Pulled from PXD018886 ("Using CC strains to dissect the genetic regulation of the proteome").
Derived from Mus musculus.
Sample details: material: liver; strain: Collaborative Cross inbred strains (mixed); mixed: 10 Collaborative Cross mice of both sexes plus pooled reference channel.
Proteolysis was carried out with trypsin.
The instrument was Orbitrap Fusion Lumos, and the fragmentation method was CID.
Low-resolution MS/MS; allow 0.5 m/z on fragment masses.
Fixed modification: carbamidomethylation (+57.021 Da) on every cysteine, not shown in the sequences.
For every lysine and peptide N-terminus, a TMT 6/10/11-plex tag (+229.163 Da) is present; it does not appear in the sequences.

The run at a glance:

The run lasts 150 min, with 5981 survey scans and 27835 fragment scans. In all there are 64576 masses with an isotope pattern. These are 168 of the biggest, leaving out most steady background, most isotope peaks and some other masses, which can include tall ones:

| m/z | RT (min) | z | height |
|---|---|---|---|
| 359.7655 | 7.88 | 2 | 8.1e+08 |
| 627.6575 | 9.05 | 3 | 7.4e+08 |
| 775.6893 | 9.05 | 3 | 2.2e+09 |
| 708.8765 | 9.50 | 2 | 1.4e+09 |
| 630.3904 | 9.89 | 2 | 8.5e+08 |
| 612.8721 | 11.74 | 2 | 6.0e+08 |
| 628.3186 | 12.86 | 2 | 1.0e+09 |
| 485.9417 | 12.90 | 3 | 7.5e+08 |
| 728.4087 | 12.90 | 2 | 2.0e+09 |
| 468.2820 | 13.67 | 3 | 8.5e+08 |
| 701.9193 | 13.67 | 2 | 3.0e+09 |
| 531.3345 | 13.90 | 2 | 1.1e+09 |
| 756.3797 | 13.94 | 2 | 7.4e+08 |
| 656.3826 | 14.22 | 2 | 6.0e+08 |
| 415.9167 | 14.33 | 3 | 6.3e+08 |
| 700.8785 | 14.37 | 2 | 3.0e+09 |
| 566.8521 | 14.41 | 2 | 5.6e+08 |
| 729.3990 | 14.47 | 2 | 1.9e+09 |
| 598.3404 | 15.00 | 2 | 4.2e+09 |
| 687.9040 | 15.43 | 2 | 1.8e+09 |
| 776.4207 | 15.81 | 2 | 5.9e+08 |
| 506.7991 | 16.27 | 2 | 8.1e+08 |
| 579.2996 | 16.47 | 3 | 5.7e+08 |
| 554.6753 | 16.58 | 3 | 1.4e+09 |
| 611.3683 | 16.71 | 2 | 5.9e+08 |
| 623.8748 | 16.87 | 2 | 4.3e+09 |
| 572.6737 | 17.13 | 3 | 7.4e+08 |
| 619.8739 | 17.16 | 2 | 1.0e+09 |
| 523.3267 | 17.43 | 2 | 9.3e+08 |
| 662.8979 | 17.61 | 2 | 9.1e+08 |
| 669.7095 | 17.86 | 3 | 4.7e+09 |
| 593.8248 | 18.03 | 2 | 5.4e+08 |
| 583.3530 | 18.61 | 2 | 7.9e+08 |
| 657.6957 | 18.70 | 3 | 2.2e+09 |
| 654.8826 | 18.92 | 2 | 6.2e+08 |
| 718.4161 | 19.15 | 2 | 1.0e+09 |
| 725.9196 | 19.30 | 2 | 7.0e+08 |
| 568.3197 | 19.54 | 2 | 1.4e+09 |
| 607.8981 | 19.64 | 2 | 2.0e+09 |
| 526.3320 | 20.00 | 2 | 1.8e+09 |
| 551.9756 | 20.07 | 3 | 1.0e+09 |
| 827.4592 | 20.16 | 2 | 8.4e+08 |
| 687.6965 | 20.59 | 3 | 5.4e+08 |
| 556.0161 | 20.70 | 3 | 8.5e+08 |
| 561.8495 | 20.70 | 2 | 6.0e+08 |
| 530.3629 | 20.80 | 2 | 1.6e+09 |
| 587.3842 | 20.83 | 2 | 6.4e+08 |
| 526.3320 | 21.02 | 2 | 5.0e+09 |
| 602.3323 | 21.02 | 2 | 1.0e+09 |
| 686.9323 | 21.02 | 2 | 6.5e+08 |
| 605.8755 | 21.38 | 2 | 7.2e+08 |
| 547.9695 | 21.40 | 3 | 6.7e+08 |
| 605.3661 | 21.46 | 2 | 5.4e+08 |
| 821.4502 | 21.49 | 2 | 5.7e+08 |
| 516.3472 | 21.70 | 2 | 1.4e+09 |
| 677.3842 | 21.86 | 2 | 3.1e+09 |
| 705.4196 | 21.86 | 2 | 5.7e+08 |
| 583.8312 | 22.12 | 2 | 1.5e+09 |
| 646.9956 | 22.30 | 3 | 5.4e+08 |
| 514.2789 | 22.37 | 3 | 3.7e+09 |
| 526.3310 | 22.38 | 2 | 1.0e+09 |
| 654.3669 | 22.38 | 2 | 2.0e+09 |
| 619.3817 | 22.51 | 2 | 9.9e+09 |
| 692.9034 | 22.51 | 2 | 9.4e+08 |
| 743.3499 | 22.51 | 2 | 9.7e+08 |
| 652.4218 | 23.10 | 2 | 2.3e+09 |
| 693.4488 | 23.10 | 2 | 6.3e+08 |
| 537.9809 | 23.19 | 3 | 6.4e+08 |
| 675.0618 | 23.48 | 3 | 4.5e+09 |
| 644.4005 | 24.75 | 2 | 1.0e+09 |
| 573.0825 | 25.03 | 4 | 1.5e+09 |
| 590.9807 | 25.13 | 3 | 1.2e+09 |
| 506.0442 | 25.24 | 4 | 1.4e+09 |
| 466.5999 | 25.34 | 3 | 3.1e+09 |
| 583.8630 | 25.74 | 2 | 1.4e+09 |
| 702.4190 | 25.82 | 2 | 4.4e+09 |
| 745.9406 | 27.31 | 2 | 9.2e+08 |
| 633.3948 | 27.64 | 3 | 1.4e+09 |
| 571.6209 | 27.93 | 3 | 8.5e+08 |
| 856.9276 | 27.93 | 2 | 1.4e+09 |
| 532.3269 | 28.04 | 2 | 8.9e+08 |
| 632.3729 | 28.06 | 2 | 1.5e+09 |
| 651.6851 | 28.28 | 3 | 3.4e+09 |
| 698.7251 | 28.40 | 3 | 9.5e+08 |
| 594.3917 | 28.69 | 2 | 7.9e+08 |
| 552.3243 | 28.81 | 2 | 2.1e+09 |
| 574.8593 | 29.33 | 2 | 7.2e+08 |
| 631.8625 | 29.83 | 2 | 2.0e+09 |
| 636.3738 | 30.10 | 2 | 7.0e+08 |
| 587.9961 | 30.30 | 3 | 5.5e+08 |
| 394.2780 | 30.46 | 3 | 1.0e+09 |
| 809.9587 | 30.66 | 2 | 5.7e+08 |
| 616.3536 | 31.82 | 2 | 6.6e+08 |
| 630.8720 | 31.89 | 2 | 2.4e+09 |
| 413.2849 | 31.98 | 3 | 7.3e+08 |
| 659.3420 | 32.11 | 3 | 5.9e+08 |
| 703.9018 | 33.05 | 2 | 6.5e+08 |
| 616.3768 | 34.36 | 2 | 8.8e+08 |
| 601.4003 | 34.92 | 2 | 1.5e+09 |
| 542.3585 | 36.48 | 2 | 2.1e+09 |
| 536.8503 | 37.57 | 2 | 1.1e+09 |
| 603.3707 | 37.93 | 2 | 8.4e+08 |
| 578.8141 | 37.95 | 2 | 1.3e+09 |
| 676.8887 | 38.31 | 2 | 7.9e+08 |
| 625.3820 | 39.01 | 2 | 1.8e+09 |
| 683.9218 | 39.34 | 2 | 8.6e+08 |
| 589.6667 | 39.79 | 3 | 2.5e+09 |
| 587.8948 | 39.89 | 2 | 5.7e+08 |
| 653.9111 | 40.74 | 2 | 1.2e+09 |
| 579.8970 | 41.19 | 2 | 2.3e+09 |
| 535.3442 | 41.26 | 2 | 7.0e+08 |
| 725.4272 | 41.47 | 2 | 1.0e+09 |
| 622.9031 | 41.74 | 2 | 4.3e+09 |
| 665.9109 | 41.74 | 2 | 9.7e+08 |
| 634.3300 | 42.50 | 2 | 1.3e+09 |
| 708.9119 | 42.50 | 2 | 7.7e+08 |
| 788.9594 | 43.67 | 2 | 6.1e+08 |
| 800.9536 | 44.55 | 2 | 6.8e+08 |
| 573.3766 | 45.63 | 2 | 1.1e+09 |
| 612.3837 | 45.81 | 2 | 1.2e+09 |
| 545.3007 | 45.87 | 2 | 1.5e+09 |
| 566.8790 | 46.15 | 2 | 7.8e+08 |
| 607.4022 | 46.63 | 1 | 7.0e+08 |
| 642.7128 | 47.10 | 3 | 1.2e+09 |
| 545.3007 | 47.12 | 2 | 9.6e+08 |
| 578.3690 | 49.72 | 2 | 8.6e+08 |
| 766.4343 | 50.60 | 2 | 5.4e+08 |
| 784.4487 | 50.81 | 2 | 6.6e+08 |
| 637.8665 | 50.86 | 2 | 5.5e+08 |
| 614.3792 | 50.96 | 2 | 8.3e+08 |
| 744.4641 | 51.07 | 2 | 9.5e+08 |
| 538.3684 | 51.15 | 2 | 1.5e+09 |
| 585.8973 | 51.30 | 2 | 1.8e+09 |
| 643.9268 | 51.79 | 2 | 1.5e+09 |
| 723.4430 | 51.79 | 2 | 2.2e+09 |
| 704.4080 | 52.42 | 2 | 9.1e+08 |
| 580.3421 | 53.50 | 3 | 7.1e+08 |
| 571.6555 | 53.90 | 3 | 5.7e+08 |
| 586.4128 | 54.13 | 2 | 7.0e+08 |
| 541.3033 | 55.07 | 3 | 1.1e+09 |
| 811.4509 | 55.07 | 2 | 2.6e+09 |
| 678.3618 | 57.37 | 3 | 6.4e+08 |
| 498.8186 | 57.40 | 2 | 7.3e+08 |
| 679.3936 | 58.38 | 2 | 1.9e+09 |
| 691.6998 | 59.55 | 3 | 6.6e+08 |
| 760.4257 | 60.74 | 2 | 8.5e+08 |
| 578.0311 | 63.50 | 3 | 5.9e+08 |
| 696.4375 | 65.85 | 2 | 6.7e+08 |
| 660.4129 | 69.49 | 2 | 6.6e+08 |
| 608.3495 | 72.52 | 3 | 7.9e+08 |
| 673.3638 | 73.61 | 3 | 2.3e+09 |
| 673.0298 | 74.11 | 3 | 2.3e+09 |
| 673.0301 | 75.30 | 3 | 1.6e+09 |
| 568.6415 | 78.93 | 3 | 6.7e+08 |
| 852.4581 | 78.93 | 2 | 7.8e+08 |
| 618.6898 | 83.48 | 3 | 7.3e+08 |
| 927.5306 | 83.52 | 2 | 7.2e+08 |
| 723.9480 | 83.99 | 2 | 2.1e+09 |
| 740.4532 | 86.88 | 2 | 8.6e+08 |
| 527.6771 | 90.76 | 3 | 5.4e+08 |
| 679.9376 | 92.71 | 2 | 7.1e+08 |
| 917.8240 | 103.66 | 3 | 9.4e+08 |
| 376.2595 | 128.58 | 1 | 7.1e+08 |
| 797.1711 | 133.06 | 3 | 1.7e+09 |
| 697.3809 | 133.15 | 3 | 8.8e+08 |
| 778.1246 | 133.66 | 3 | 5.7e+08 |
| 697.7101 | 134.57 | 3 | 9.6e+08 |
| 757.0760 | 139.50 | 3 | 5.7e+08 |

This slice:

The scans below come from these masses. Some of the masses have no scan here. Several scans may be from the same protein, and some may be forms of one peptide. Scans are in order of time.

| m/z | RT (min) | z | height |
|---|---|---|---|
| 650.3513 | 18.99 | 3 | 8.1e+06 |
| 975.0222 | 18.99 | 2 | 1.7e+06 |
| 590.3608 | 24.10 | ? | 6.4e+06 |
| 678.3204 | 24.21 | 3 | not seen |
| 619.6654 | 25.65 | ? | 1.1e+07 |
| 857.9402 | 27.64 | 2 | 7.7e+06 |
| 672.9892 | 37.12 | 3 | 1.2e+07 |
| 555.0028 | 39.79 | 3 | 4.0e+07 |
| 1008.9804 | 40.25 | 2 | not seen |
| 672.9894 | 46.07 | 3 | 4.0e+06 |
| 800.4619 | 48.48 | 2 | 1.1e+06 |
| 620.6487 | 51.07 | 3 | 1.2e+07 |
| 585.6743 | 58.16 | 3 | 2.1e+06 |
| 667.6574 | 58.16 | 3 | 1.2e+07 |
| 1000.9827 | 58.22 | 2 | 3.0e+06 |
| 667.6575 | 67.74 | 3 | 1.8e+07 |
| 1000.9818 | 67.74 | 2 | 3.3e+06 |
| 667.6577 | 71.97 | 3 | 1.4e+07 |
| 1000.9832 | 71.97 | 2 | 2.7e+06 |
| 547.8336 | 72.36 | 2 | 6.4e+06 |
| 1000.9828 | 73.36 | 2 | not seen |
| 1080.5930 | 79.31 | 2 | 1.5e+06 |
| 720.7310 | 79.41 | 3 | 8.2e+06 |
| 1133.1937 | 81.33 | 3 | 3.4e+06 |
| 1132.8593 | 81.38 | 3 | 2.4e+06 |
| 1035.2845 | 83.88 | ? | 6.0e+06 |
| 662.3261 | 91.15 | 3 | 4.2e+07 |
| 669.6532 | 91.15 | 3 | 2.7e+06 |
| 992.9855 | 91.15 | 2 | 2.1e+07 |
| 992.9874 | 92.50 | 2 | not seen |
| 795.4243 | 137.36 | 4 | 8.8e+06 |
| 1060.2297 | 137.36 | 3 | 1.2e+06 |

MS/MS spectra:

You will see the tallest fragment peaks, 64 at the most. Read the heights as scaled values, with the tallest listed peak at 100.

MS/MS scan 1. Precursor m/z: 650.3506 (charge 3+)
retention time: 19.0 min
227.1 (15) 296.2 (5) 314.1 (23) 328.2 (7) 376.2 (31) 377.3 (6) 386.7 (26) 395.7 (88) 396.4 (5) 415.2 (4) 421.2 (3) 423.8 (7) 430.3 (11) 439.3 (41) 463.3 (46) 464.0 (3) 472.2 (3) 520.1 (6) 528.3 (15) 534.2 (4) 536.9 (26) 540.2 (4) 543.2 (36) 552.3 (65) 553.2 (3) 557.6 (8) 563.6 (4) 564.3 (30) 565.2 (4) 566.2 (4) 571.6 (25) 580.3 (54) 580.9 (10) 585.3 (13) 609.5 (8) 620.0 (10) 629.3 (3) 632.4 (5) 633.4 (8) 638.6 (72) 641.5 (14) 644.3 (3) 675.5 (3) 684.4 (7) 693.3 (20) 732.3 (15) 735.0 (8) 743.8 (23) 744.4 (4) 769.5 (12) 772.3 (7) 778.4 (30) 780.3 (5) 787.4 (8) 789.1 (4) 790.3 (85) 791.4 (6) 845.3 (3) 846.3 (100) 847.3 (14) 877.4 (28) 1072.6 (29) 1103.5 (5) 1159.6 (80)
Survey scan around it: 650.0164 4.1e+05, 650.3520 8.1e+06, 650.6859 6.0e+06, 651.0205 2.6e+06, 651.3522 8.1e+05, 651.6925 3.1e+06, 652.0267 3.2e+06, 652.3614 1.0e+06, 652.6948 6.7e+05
Assigned peaks: 376.2 [y1 +K], 463.3 [y2 +S], 564.3 [y3 +T], 693.3 [y4 +E], 790.3 [y5 +P], 395.7 [y5++], 877.4 [y6 +S], 439.3 [y6++], 1103.5 [y8 +PE], 552.3 [y8++], 609.5 [y9++ +N], 585.3 [b3 +QVQ], 732.3 [b4 +F], 846.3 [b5 +N], 472.2 [b6++ +P], 1072.6 [b7 +E], 536.9 [b7++], 1159.6 [b8 +S], 580.3 [b8++], 743.8 [b11++ +PET], 772.3 [y5-H2O], 430.3 [y6-H2O++], 620.0 [b9-H2O++], 684.4 [b10-H2O++], 735.0 [b11-H2O++], 778.4 [b12-H2O++], 787.4 [b12++ or y12-H2O++], 377.3 [y1 13C], 565.2 [y3 13C], 791.4 [y5 13C], 847.3 [b5 13C]
Top candidate: QVQFNPESPETSK (confident)

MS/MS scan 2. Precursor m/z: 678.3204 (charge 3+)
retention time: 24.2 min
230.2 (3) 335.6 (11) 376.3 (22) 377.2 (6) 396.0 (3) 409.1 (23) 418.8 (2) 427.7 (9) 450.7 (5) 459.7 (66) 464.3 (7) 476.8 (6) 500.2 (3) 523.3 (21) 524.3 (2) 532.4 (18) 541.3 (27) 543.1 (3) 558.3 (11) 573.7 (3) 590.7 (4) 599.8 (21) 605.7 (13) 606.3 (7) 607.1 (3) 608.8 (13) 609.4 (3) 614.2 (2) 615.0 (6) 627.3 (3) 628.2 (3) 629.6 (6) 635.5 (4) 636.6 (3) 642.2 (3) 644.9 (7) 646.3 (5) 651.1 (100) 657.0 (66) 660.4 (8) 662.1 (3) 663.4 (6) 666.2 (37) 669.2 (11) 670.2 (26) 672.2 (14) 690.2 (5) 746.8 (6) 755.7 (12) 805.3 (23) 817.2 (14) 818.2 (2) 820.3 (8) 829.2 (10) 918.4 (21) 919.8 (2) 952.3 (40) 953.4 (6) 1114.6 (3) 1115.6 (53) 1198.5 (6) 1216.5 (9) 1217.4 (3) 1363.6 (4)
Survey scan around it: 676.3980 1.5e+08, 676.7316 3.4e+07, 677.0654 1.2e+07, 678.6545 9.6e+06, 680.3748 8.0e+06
Assigned peaks: 376.3 [y1 +K], 670.2 [y3 +MM(diox)], 335.6 [y3++], 817.2 [y4 +M(ox)], 409.1 [y4++], 918.4 [y5 +T], 459.7 [y5++], 541.3 [y6++ +Y], 615.0 [y7++ +F], 464.3 [b2 +AY], 690.2 [b4 +PE], 805.3 [b5 +D], 952.3 [b6 +F], 476.8 [b6++], 1115.6 [b7 +Y], 558.3 [b7++], 1216.5 [b8 +T], 608.8 [b8++], 1363.6 [b9 +M(ox)], 829.2 [b11++ +MM(diox)], 532.4 [y6-H2O++], 605.7 [y7-H2O++], 1198.5 [b8-H2O], 599.8 [b8-H2O++], 820.3 [b11-H2O++], 672.2 [y8++ or b4-H2O], 377.2 [y1 13C], 818.2 [y4 13C], 953.4 [b6 13C], 1217.4 [b8 13C]
Top candidate: AYPEDFYTM(ox)MM(diox)K (unlikely); or AYPEDFYTMM(diox)M(ox)K (unlikely); or AYPEDFYTM(ox)M(diox)MK (unlikely)

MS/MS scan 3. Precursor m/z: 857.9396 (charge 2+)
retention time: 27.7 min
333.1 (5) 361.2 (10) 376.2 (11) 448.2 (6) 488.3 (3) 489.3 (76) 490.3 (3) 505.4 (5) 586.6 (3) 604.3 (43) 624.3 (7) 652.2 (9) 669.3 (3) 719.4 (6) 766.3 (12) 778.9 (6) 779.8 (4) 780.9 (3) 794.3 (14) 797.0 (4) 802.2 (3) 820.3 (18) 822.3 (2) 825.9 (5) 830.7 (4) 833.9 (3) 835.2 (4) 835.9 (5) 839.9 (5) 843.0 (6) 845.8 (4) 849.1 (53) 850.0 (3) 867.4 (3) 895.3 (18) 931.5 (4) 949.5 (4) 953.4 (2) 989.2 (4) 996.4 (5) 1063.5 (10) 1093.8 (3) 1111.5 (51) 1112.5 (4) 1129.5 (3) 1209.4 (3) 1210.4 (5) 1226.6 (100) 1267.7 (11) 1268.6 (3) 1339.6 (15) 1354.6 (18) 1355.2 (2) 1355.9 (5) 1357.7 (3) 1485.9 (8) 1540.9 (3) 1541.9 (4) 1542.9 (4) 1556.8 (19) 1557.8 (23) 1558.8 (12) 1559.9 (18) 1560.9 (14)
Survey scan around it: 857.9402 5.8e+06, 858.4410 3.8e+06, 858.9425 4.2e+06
Assigned peaks: 376.2 [y1 +K], 489.3 [y2 +L], 604.3 [y3 +D], 719.4 [y4 +D], 820.3 [y5 +T], 949.5 [y6 +E], 1063.5 [y7 +N], 1267.7 [y9 +GF], 1354.6 [y10 +S], 361.2 [b1 +M], 448.2 [b2 +S], 652.2 [b4 +GF], 766.3 [b5 +N], 895.3 [b6 +E], 996.4 [b7 +T], 1111.5 [b8 +D], 1226.6 [b9 +D], 1339.6 [b10 +L], 931.5 [y6-H2O], 1209.4 [b9-NH3], 333.1 [a1], 624.3 [a4], 867.4 [a6], 849.1 [p-H2O++], 490.3 [y2 13C], 1112.5 [b8 13C], 1268.6 [y9 13C]
Top candidate: MSGFNETDDLK (confident)

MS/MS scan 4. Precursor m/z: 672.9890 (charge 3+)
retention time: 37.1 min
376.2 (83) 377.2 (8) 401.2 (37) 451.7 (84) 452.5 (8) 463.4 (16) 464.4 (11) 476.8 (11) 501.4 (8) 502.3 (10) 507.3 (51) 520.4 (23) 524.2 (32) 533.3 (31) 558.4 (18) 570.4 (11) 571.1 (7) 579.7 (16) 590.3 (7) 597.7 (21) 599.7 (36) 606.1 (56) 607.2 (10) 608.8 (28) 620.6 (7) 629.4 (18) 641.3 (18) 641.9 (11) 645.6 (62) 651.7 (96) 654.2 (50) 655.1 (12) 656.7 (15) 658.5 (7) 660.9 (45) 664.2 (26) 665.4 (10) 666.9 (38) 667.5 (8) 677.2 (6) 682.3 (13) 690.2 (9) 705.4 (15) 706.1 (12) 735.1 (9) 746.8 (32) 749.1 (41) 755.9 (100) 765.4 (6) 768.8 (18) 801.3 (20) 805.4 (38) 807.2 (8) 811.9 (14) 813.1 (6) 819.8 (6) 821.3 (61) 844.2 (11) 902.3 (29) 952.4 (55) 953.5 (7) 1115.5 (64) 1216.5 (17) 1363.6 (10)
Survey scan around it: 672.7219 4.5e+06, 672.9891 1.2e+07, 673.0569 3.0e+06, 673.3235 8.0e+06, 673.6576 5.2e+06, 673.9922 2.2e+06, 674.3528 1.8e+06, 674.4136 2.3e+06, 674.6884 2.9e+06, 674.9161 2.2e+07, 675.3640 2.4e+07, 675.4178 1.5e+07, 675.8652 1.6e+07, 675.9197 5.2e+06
Assigned peaks: 376.2 [y1 +K], 507.3 [y2 +M], 654.2 [y3 +M(ox)], 801.3 [y4 +M(ox)], 401.2 [y4++], 902.3 [y5 +T], 451.7 [y5++], 664.2 [y8++ +DFY], 690.2 [b4], 805.4 [b5 +D], 952.4 [b6 +F], 476.8 [b6++], 1115.5 [b7 +Y], 558.4 [b7++], 1216.5 [b8 +T], 608.8 [b8++], 1363.6 [b9 +M(ox)], 682.3 [b9++], 755.9 [b10++ +M(ox)], 821.3 [b11++ +M], 599.7 [b8-H2O++], 746.8 [b10-H2O++], 533.3 [y6++ or a3], 666.9 [p-H2O+++], 377.2 [y1 13C], 655.1 [y3 13C], 953.5 [b6 13C]
Top candidate: AYPEDFYTM(ox)M(ox)MK (confident)

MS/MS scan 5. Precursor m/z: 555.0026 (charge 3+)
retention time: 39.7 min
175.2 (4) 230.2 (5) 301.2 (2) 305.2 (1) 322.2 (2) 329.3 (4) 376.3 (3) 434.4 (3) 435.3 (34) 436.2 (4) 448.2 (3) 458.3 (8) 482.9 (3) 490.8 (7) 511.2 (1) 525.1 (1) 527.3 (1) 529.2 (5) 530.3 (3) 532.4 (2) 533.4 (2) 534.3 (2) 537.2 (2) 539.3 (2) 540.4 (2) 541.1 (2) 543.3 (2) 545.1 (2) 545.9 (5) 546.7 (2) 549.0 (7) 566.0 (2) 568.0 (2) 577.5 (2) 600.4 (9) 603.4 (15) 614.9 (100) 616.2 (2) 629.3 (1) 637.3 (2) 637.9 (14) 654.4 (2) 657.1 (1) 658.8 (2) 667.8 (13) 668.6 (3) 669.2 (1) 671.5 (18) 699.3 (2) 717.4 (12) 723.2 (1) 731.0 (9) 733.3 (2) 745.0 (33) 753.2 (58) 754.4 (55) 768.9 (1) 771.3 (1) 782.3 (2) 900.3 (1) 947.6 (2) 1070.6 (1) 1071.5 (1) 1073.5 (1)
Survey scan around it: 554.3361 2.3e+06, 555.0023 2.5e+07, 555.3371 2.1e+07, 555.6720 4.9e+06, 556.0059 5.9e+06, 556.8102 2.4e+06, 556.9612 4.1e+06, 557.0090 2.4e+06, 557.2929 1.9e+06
Assigned peaks: 175.2 [y1 +R], 435.3 [y3 +LF], 482.9 [y6++ +GKD], 603.4 [y9++ +AAV], 667.8 [y10++ +E], 329.3 [b1 +V], 458.3 [b2 +E], 529.2 [b3 +A], 600.4 [b4 +A], 699.3 [b5 +V], 614.9 [b8++ +GKD], 671.5 [b9++ +L], 745.0 [b10++ +F], 436.2 [y3 13C]
Top candidate: VEAAVGKDLFR (confident)

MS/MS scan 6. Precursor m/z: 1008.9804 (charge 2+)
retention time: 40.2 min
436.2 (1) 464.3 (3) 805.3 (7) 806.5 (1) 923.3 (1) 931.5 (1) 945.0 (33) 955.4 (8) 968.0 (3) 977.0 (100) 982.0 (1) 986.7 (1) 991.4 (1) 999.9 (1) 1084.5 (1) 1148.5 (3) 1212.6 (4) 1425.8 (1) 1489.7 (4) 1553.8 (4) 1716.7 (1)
Assigned peaks: 1212.6 [y7], 1553.8 [y10 +PED], 464.3 [b2 +AY], 805.3 [b5 +PED], 436.2 [a2], 806.5 [b5 13C]
Top candidate: AYPEDFYTM(ox)M(ox)MK (unlikely); or AYPEDFYTM(ox)MM(ox)K (unlikely); or AYPEDFYTMM(ox)M(ox)K (unlikely)

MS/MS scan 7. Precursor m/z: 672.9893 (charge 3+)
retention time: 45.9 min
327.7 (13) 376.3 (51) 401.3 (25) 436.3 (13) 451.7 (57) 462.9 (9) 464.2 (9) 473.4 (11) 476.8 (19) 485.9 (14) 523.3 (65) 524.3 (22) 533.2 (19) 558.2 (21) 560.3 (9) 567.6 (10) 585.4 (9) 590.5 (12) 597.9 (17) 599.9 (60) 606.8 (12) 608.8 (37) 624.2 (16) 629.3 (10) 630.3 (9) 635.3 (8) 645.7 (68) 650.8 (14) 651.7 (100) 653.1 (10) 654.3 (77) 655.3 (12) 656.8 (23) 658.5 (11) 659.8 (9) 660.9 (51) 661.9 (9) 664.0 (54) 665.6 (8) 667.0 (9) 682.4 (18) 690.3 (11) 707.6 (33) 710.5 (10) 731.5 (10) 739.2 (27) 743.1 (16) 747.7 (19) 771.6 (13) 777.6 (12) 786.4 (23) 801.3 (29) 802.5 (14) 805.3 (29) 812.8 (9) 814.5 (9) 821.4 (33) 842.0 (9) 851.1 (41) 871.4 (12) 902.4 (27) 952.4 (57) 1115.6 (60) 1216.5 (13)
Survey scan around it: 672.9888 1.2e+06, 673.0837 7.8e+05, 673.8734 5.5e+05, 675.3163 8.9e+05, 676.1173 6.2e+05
The same precursor as scan 4, but 9 min later. A modification may sit on another residue here, which would move the fragments between the two sites. Recurring here: that scan's b11++, y1, y3, y4, y4++, y5, y5++ and y8++.
Assigned peaks: 376.3 [y1 +K], 523.3 [y2 +M(ox)], 654.3 [y3 +M], 327.7 [y3++], 801.3 [y4 +M(ox)], 401.3 [y4++], 902.4 [y5 +T], 451.7 [y5++], 606.8 [y7++ +FY], 664.0 [y8++ +D], 777.6 [y10++ +PE], 464.2 [b2 +AY], 690.3 [b4 +PE], 805.3 [b5 +D], 952.4 [b6 +F], 476.8 [b6++], 1115.6 [b7 +Y], 558.2 [b7++], 1216.5 [b8 +T], 608.8 [b8++], 682.4 [b9++ +M(ox)], 747.7 [b10++ +M], 821.4 [b11++ +M(ox)], 599.9 [b8-H2O++], 436.3 [a2], 533.2 [y6++ or a3], 667.0 [p-H2O+++], 524.3 [y2 13C], 655.3 [y3 13C]
Top candidate: AYPEDFYTM(ox)MM(ox)K (confident)

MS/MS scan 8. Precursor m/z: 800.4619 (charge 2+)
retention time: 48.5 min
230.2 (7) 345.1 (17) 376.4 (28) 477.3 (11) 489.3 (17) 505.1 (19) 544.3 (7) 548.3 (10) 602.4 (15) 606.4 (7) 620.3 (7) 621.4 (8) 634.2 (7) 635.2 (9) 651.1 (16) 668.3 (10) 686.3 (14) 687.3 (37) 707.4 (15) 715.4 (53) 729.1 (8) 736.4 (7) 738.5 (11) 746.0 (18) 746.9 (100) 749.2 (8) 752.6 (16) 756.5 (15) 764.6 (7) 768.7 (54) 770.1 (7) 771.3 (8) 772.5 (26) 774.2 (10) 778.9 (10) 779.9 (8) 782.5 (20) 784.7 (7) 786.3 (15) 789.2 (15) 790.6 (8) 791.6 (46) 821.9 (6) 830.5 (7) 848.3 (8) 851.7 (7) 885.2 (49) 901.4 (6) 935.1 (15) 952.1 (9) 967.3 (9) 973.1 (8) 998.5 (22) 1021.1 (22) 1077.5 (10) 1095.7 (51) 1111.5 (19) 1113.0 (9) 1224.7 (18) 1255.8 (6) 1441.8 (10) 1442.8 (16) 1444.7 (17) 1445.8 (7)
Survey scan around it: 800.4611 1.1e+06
Assigned peaks: 376.4 [y1 +K], 489.3 [y2 +I], 715.4 [y4 +LI], 830.5 [y5 +D], 901.4 [y6 +A], 1095.7 [y8 +PP], 548.3 [y8++], 1255.8 [y9 +C], 345.1 [b1 +D], 505.1 [b2 +C], 770.1 [b5 +PPA], 885.2 [b6 +D], 1111.5 [b8 +LI], 1224.7 [b9 +I], 477.3 [a2], 602.4 [y3 or b3], 998.5 [b7 or y7], 791.6 [p-H2O++]
Top candidate: DCPPADLIIK (confident)

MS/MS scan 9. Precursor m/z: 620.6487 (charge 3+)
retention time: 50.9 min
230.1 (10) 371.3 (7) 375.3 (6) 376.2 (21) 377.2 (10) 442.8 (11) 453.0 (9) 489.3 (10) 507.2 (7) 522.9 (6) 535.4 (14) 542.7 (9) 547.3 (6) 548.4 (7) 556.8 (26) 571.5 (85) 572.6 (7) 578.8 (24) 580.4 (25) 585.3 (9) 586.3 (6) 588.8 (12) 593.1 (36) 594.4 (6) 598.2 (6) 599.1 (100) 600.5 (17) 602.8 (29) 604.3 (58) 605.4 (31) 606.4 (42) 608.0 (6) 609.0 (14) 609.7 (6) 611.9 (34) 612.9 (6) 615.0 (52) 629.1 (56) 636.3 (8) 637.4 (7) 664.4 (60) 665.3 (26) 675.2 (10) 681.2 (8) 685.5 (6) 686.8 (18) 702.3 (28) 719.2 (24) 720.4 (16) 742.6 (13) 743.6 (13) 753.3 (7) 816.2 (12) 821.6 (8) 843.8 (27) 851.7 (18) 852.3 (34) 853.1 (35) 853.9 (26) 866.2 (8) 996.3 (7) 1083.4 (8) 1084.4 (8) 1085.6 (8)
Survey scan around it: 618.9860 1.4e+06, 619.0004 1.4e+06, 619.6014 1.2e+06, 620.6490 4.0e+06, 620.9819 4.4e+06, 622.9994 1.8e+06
Assigned peaks: -
Top candidate: no reliable match

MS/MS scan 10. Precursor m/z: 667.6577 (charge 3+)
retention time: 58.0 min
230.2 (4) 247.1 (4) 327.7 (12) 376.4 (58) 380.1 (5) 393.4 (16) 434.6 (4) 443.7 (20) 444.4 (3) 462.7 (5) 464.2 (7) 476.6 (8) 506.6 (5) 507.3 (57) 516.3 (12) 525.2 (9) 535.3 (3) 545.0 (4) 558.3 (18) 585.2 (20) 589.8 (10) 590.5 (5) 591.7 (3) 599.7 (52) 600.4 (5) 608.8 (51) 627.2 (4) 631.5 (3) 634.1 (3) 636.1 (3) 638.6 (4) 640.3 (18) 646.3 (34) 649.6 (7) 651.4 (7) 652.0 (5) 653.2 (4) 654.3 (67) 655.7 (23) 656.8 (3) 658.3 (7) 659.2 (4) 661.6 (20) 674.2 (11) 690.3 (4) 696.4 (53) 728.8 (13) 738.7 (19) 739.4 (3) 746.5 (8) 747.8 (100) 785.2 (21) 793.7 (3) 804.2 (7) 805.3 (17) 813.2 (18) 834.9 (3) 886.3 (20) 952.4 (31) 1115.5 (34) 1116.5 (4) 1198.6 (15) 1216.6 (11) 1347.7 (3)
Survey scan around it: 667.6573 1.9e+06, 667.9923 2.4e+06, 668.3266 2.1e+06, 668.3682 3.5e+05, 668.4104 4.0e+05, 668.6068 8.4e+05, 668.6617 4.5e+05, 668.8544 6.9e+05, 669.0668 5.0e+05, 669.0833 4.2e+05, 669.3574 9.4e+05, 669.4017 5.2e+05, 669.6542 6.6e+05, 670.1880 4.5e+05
Against scan 4, this peptide measures about 15.99 Da lighter. The peaks in common include that scan's b6++, b7, b7++, b8, b8++, y1, y2 and y3. Shifted by that mass, divided by the ion's charge: scan 4's b9 to 1347.7, b9++ to 674.2, b10++ to 747.8, b11++ to 813.2, y4 to 785.2.
Assigned peaks: 376.4 [y1 +K], 507.3 [y2 +M], 654.3 [y3 +M(ox)], 327.7 [y3++], 785.2 [y4 +M], 393.4 [y4++], 886.3 [y5 +T], 443.7 [y5++], 525.2 [y6++ +Y], 464.2 [b2 +AY], 690.3 [b4 +PE], 805.3 [b5 +D], 952.4 [b6 +F], 476.6 [b6++], 1115.5 [b7 +Y], 558.3 [b7++], 1216.6 [b8 +T], 608.8 [b8++], 1347.7 [b9 +M], 674.2 [b9++], 747.8 [b10++ +M(ox)], 813.2 [b11++ +M], 516.3 [y6-H2O++], 589.8 [y7-H2O++], 1198.6 [b8-H2O], 599.7 [b8-H2O++], 738.7 [b10-H2O++], 661.6 [p-H2O+++], 1116.5 [b7 13C]
Top candidate: AYPEDFYTMM(ox)MK (confident)

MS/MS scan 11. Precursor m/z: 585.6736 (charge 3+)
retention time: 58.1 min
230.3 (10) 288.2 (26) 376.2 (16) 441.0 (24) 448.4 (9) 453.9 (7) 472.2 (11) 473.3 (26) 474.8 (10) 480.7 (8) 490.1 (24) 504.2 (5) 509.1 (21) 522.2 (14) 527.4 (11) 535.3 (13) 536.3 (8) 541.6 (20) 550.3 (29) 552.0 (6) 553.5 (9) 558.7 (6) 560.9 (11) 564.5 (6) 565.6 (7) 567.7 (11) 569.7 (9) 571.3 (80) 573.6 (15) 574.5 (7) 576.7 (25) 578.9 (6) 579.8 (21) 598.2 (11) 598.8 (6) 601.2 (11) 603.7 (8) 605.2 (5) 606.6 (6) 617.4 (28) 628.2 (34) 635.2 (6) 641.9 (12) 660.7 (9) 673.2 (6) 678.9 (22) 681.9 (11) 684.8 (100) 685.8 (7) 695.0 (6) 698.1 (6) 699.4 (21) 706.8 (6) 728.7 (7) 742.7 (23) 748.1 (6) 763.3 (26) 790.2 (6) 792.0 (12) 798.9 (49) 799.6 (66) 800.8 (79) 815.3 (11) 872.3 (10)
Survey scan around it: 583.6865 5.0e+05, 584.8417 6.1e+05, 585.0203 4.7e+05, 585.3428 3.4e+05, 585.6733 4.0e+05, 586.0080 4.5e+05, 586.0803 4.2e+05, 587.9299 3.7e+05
Assigned peaks: 473.3 [y4], 706.8 [y13++], 571.3 [b3 +LEV], 699.4 [b4 +Q], 550.3 [b8++], 641.9 [b10++ +AL], 472.2 [b2 or b7++], 579.8 [p-H2O+++]
Top candidate: LEVQEGGRALLGQR (unlikely); or EIVGFRSSLCK selected as M+1 (unlikely)

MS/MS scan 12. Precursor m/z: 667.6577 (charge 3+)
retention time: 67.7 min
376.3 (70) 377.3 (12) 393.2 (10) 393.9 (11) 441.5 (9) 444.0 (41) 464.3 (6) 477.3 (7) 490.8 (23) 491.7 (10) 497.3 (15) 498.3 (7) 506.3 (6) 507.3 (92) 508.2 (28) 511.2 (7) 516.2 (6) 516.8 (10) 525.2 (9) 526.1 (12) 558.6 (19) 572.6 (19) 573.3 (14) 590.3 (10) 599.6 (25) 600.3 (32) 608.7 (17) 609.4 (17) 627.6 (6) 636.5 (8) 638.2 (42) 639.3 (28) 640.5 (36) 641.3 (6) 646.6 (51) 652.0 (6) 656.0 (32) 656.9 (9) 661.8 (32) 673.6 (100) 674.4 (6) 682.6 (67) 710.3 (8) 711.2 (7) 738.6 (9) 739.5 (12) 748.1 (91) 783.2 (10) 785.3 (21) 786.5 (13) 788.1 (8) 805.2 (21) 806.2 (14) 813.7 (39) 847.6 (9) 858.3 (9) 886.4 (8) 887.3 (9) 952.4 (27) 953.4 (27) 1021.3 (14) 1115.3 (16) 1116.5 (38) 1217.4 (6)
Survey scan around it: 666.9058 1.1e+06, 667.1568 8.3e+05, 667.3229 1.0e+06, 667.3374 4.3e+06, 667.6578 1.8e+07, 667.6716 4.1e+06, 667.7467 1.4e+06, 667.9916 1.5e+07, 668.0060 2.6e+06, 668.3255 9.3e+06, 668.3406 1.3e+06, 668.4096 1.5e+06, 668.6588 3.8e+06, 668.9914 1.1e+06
Same precursor as scan 10, but 10 min later. A modification may sit on another residue here, which would move the fragments between the two sites. The peaks in common include that scan's b10++, y1, y2, y4, y4++, y5, y5++ and y6++.
Assigned peaks: 376.3 [y1 +K], 507.3 [y2 +M], 638.2 [y3 +M], 785.3 [y4 +M(ox)], 393.2 [y4++], 886.4 [y5 +T], 444.0 [y5++], 525.2 [y6++ +Y], 656.0 [y8++ +DF], 464.3 [b2 +AY], 805.2 [b5 +PED], 952.4 [b6 +F], 1115.3 [b7 +Y], 558.6 [b7++], 608.7 [b8++ +T], 682.6 [b9++ +M(ox)], 748.1 [b10++ +M], 813.7 [b11++ +M], 516.2 [y6-H2O++], 661.8 [p-H2O+++], 377.3 [y1 13C], 508.2 [y2 13C], 806.2 [b5 13C]
Top candidate: AYPEDFYTM(ox)MMK (probable)

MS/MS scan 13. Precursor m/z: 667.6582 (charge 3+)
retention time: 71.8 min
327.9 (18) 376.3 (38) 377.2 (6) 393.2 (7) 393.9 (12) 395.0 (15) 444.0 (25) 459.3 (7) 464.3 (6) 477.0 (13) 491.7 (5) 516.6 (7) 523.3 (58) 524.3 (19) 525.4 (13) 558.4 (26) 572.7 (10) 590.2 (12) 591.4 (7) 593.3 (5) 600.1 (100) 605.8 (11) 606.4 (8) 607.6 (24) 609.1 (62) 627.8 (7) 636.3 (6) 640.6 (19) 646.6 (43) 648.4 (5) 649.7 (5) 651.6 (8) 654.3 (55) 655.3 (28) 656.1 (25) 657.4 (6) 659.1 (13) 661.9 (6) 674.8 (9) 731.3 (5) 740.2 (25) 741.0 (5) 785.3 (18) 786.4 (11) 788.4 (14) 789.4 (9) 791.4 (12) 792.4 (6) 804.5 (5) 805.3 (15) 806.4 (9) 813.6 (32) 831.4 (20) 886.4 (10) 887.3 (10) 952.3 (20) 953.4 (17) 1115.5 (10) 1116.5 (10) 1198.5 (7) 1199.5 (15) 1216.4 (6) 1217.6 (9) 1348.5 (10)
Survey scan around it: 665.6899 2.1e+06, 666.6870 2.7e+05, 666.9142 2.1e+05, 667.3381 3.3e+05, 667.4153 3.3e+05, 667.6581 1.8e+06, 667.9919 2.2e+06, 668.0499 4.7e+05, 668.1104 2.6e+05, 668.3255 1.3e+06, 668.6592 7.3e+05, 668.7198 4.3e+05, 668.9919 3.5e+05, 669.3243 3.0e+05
Same precursor as scan 10, but 14 min later. A modification may sit on another residue here, which would move the fragments between the two sites. The peaks in common include scan 10's b8++, b11++, y1, y3, y3++, y4, y4++ and y5.
Assigned peaks: 376.3 [y1 +K], 523.3 [y2 +M(ox)], 654.3 [y3 +M], 327.9 [y3++], 785.3 [y4 +M], 393.2 [y4++], 886.4 [y5 +T], 464.3 [b2 +AY], 805.3 [b5 +PED], 952.3 [b6 +F], 477.0 [b6++], 1115.5 [b7 +Y], 558.4 [b7++], 1216.4 [b8 +T], 609.1 [b8++], 740.2 [b10++ +MM], 813.6 [b11++ +M(ox)], 636.3 [y3-H2O], 1198.5 [b8-H2O], 600.1 [b8-H2O++], 661.9 [p-H2O+++], 377.2 [y1 13C], 524.3 [y2 13C], 655.3 [y3 13C], 786.4 [y4 13C], 806.4 [b5 13C]
Top candidate: AYPEDFYTMMM(ox)K (confident)

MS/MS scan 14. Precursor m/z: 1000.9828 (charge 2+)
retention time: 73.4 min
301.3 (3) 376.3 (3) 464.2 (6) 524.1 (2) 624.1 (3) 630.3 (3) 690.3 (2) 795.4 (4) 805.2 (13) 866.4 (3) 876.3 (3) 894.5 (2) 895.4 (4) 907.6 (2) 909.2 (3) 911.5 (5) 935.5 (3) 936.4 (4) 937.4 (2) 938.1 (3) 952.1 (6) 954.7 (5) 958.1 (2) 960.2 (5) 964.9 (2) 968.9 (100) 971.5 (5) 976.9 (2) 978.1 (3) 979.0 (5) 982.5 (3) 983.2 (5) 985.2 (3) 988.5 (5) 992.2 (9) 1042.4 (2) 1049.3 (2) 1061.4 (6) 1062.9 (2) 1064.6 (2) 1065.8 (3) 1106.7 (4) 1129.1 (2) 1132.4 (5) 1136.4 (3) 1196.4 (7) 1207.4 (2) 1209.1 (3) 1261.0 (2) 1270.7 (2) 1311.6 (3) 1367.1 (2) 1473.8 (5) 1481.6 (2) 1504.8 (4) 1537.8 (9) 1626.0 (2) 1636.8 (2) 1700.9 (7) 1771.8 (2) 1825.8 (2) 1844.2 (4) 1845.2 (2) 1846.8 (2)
Assigned peaks: 376.3 [y1 +K], 1049.3 [y6], 1196.4 [y7 +F], 1311.6 [y8 +D], 1537.8 [y10 +PE], 301.3 [b1 +A], 464.2 [b2 +Y], 690.3 [b4 +PE], 805.2 [b5 +D]
Top candidate: AYPEDFYTM(ox)MMK (possible); or AYPEDFYTMM(ox)MK (unlikely); or AYPEDFYTMMM(ox)K (unlikely)

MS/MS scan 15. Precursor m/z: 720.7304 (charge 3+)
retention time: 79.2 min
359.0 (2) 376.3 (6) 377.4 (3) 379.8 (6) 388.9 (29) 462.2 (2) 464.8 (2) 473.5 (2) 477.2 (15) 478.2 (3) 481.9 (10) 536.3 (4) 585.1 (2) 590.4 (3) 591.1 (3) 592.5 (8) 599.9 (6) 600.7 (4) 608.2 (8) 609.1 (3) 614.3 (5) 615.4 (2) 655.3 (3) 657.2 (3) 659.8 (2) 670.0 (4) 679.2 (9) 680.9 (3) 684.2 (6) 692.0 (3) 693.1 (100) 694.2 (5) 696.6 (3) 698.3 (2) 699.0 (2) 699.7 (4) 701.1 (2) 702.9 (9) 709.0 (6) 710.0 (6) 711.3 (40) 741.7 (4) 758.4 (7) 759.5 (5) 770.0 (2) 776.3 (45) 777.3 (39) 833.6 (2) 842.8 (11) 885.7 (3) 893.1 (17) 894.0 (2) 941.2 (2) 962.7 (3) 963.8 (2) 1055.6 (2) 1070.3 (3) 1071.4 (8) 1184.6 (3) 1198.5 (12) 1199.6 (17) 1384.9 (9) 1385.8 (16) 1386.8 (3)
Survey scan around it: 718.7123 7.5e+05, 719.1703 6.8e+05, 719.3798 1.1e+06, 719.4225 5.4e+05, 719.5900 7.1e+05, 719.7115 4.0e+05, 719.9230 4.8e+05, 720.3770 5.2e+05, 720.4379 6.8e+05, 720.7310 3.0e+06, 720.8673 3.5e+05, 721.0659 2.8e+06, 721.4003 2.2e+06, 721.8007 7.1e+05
Assigned peaks: 376.3 [y1 +K], 477.2 [y2 +T], 608.2 [y3 +M], 679.2 [y4 +A], 776.3 [y5 +P], 388.9 [y5++], 481.9 [y6++ +W], 614.3 [b4], 711.3 [b5 +P], 1198.5 [b9], 599.9 [b9++], 693.1 [b10++ +W], 842.8 [b13++ +PAM], 893.1 [b14++ +T], 758.4 [y5-H2O], 478.2 [y2 13C], 609.1 [y3 13C], 615.4 [b4 13C]
Top candidate: LLGTPTEEQWPAMTK (confident)

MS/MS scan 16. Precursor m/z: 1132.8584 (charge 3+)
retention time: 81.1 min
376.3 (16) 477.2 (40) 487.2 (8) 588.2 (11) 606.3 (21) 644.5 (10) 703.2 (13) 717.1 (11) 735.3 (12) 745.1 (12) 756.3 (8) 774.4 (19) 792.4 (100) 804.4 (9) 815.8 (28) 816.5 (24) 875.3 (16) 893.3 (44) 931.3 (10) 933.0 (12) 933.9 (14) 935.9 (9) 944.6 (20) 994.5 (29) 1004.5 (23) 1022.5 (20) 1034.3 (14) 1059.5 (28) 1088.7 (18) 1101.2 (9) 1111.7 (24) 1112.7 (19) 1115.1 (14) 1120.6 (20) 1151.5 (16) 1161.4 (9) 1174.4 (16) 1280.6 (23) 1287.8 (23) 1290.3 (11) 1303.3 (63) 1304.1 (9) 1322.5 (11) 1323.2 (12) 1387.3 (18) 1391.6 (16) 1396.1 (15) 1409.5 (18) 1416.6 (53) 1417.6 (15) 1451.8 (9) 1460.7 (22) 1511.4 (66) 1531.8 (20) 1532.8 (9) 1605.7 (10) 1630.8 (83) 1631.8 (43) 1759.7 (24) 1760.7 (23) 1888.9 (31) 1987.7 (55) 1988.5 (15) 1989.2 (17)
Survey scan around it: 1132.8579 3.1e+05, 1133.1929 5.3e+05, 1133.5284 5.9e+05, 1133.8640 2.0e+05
Assigned peaks: 376.3 [y1 +K], 477.2 [y2 +T], 606.3 [y3 +E], 735.3 [y4 +E], 792.4 [y5 +G], 893.3 [y6 +T], 1022.5 [y7 +E], 1151.5 [y8 +E], 1280.6 [y9 +E], 1409.5 [y10 +E], 933.9 [y14++], 487.2 [b2 +EQ], 703.2 [b4 +SE], 816.5 [b5 +L], 931.3 [b6 +D], 1059.5 [b7 +Q], 1174.4 [b8 +D], 1287.8 [b9 +L], 644.5 [b9++], 1416.6 [b10 +E], 1531.8 [b11 +D], 1630.8 [b12 +V], 815.8 [b12++], 1759.7 [b13 +E], 1888.9 [b14 +E], 1987.7 [b15 +V], 994.5 [b15++], 1303.3 [b20++], 1396.1 [b22++ +GE], 1460.7 [b23++ +E], 1511.4 [b24++ +T], 774.4 [y5-H2O], 1004.5 [y7-H2O], 1391.6 [y10-H2O], 935.9 [b14-H2O++], 1387.3 [b22-H2O++], 1451.8 [b23-H2O++], 1417.6 [b10 13C], 1532.8 [b11 13C], 1631.8 [b12 13C], 1760.7 [b13 13C], 1988.5 [b15 13C]
Top candidate: EQSELDQDLEDVEEVEEEETGEETK (confident)

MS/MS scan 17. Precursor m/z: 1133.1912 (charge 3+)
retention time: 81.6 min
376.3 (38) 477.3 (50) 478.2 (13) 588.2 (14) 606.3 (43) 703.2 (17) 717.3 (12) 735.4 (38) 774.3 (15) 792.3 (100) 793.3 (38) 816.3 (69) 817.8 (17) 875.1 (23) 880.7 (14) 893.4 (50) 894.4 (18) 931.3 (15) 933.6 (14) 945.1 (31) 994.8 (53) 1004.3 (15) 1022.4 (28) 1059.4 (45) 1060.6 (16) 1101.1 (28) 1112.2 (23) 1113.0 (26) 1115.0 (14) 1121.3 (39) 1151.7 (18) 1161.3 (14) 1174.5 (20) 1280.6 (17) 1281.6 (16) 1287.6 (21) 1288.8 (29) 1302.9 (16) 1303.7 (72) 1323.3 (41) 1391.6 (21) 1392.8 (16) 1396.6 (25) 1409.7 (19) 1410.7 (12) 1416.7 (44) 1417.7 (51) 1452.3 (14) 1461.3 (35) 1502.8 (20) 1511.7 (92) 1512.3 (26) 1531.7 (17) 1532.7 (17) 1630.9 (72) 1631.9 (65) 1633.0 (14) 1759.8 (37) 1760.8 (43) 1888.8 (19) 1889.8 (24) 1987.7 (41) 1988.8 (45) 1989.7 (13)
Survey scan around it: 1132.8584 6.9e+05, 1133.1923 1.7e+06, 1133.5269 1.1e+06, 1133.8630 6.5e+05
Against scan 16, the neutral mass is about 1.00 Da heavier. The peaks in common include that scan's y4, y5, y6, y7, y8, y9, y10 and y14++.
Assigned peaks: 376.3 [y1 +K], 477.3 [y2 +T], 606.3 [y3 +E], 735.4 [y4 +E], 792.3 [y5 +G], 893.4 [y6 +T], 1022.4 [y7 +E], 1151.7 [y8 +E], 1280.6 [y9 +E], 1409.7 [y10 +E], 933.6 [y14++], 1112.2 [y17++ +LED], 703.2 [b4], 931.3 [b6 +LD], 1288.8 [b9 +Q(deam)DL], 1417.7 [b10 +E], 1532.7 [b11 +D], 1760.8 [b13 +VE], 880.7 [b13++], 945.1 [b14++ +E], 994.8 [b15++ +V], 1059.4 [b16++ +E], 1303.7 [b20++], 1396.6 [b22++ +GE], 1461.3 [b23++ +E], 1511.7 [b24++ +T], 717.3 [y4-H2O], 1004.3 [y7-H2O], 1391.6 [y10-H2O], 875.1 [y13-H2O++], 1115.0 [b17-H2O++], 1323.3 [b21-H2O++], 1452.3 [b23-H2O++], 1502.8 [b24-H2O++], 588.2 [y3-H2O or b8++], 816.3 [b12++ or b5], 478.2 [y2 13C], 793.3 [y5 13C], 894.4 [y6 13C], 1281.6 [y9 13C], 1410.7 [y10 13C]
Top candidate: EQSELDQ(deam)DLEDVEEVEEEETGEETK (possible); or EQSELDQDLEDVEEVEEEETGEETK selected as M+1 (unlikely); or EQ(deam)SELDQDLEDVEEVEEEETGEETK (unlikely)

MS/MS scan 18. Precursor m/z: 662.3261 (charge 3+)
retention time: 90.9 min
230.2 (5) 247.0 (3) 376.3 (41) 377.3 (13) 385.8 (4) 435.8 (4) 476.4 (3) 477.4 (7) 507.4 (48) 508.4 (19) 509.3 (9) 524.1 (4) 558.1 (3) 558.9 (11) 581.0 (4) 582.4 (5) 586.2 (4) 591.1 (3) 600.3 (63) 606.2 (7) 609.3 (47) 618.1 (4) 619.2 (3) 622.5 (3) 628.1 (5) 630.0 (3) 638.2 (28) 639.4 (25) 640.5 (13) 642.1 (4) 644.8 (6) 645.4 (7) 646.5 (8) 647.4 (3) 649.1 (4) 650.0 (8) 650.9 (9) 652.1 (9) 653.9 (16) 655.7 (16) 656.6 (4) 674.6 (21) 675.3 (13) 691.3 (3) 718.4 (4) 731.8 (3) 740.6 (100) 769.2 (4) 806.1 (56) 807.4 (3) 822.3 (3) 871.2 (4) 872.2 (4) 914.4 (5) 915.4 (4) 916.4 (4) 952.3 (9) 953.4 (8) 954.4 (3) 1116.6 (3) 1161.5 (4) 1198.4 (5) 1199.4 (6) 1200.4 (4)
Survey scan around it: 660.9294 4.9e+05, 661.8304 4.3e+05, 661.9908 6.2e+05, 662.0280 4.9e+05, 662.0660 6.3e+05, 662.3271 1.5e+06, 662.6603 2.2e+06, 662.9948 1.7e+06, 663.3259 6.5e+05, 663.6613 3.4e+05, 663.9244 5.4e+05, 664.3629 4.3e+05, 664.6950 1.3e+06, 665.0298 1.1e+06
Compared with scan 10, this peptide measures about 15.99 Da lighter. The peaks in common include scan 10's b6, b8++, b9++, y1 and y2. Shifted by that mass, divided by the ion's charge: that scan's y3 to 638.2, y5++ to 435.8.
Assigned peaks: 376.3 [y1 +K], 507.4 [y2 +M], 638.2 [y3 +M], 435.8 [y5++ +TM], 952.3 [b6], 609.3 [b8++ +YT], 674.6 [b9++ +M], 377.3 [y1 13C], 508.4 [y2 13C]
Top candidate: AYPEDFYTMMMK (confident)

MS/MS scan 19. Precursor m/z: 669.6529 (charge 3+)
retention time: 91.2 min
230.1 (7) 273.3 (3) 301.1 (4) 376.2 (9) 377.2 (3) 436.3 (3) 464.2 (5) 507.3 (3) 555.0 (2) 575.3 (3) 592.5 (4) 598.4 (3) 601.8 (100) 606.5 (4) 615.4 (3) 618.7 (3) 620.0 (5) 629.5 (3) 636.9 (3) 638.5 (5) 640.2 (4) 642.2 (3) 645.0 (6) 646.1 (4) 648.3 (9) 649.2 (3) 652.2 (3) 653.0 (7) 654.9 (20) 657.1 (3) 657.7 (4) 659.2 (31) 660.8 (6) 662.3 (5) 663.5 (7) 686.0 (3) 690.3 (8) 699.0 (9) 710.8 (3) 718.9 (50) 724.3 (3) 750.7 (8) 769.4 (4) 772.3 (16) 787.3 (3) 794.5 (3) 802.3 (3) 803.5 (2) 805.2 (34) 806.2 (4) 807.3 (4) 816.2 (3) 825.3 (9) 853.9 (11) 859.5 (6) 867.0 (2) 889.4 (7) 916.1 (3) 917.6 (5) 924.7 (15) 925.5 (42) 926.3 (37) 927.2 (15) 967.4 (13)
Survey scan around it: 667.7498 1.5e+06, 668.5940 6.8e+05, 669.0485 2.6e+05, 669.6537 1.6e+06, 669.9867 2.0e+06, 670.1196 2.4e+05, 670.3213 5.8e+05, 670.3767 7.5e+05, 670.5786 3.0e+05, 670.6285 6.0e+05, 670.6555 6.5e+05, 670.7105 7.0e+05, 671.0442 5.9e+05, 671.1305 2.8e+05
Assigned peaks: -
Top candidate: none found

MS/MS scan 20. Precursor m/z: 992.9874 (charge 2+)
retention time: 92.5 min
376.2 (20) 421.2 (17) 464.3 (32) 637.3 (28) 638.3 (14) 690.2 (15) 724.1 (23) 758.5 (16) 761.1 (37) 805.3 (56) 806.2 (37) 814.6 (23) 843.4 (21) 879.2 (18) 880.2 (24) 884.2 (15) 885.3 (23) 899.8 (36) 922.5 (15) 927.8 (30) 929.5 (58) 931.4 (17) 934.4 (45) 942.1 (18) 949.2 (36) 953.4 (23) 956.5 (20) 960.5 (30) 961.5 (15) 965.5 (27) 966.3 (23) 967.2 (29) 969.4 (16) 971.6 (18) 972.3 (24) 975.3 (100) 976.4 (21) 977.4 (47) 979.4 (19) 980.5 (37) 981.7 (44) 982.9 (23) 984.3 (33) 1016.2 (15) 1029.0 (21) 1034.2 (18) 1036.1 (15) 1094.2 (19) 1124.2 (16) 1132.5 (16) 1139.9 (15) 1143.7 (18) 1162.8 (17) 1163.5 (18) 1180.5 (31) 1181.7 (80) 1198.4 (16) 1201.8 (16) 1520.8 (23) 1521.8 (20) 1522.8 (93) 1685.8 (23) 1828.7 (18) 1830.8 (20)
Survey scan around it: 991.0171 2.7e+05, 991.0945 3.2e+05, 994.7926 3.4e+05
Compared with scan 10, this peptide measures about 15.99 Da lighter. The peaks in common include scan 10's b2, b4, b5 and y1.
Assigned peaks: 376.2 [y1 +K], 1180.5 [y7], 761.1 [y10++ +PED], 464.3 [b2 +AY], 690.2 [b4 +PE], 805.3 [b5 +D], 1163.5 [y7-NH3], 934.4 [b6-H2O], 1198.4 [b8-H2O], 984.3 [p-H2O++], 806.2 [b5 13C]
Top candidate: AYPEDFYTMMMK (probable)

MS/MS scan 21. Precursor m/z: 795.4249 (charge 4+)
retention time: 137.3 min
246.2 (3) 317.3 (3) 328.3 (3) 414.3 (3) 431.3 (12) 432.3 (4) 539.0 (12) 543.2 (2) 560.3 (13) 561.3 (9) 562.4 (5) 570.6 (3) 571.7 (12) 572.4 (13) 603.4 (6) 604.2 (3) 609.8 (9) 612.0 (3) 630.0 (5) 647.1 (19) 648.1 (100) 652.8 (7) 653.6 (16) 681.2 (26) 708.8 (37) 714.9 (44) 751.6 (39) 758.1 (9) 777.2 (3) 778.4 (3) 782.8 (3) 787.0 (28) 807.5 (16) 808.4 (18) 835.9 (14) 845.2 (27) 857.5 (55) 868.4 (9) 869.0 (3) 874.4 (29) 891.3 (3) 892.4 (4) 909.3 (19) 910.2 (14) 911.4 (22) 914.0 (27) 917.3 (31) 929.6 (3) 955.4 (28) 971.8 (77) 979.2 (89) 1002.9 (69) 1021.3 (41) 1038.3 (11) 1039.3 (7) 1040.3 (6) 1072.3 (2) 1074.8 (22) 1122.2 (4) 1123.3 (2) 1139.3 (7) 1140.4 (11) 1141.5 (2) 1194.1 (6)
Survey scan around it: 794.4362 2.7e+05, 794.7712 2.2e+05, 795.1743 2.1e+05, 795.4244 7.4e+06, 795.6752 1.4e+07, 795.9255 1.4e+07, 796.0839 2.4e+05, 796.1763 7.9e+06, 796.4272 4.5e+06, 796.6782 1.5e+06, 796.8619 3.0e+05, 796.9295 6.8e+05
Assigned peaks: 246.2 [y2 +AR], 317.3 [y3 +A], 431.3 [y4 +N], 560.3 [y5 +E], 647.1 [y6 +S], 909.3 [y8 +DF], 1038.3 [y9 +E], 1139.3 [y10 +T], 652.8 [b9++], 807.5 [b12++ +PVL], 857.5 [b13++ +V], 571.7 [b13+++], 914.0 [b14++ +L], 648.1 [b15+++ +D], 543.2 [y5-NH3], 891.3 [y8-H2O], 892.4 [y8-NH3], 432.3 [y4 13C], 1039.3 [y9 13C]
Top candidate: LHFEALQHVPVLVLDVTEDFSENAAR (confident)

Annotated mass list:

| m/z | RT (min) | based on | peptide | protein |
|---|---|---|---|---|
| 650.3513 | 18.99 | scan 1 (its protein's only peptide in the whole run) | QVQFNPESPETSK | Map3k2 (rests on one peptide) |
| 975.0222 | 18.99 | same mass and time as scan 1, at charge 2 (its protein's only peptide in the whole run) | QVQFNPESPETSK | Map3k2 (rests on one peptide) |
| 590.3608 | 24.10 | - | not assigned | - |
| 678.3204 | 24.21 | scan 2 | AYPEDFYTM(ox)MM(diox)K (site uncertain) | Pipox |
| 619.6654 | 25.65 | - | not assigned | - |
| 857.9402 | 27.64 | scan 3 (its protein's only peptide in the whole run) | MSGFNETDDLK | Pls3 (rests on one peptide) |
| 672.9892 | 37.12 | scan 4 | AYPEDFYTM(ox)M(ox)MK | Pipox |
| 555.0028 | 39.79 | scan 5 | VEAAVGKDLFR | Gstt1 |
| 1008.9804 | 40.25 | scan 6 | AYPEDFYTM(ox)M(ox)MK (site uncertain) | Pipox |
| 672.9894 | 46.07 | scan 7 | AYPEDFYTM(ox)MM(ox)K | Pipox |
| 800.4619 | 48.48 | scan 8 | DCPPADLIIK | Gstt1 |
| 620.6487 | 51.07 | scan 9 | not assigned | - |
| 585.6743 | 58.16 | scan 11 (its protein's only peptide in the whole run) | LEVQEGGRALLGQR (only a guess) | Cspg4b, if the peptide is right (rests on one peptide) |
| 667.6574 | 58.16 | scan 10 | AYPEDFYTMM(ox)MK | Pipox |
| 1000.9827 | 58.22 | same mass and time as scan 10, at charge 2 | AYPEDFYTMM(ox)MK | Pipox |
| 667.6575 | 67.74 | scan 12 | AYPEDFYTM(ox)MMK | Pipox |
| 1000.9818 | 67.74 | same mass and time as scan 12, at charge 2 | AYPEDFYTM(ox)MMK | Pipox |
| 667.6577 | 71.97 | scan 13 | AYPEDFYTMMM(ox)K | Pipox |
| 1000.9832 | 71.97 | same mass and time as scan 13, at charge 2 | AYPEDFYTMMM(ox)K | Pipox |
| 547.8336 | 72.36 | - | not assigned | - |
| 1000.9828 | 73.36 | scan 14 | AYPEDFYTM(ox)MMK (site uncertain) | Pipox |
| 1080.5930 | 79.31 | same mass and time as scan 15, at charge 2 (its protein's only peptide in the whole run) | LLGTPTEEQWPAMTK | Cdk5 (rests on one peptide) |
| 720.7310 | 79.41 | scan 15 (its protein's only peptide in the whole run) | LLGTPTEEQWPAMTK | Cdk5 (rests on one peptide) |
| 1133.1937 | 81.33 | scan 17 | EQSELDQ(deam)DLEDVEEVEEEETGEETK (modification uncertain) | Nap1l1 |
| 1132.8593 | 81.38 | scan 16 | EQSELDQDLEDVEEVEEEETGEETK | Nap1l1 |
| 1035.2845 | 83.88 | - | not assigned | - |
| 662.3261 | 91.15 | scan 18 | AYPEDFYTMMMK | Pipox |
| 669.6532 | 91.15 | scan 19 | not assigned | - |
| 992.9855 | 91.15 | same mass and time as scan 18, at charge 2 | AYPEDFYTMMMK | Pipox |
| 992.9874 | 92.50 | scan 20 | AYPEDFYTMMMK | Pipox |
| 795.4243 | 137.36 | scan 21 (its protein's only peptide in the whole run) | LHFEALQHVPVLVLDVTEDFSENAAR | Dguok (rests on one peptide) |
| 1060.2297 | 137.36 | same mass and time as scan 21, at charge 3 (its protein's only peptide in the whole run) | LHFEALQHVPVLVLDVTEDFSENAAR | Dguok (rests on one peptide) |

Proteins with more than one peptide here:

- Scans 5 and 8: 2 peptides of Glutathione S-transferase theta-1 (Gstt1, Q64471). These scans cover residues 198-208 and 219-228 of its 240 residues.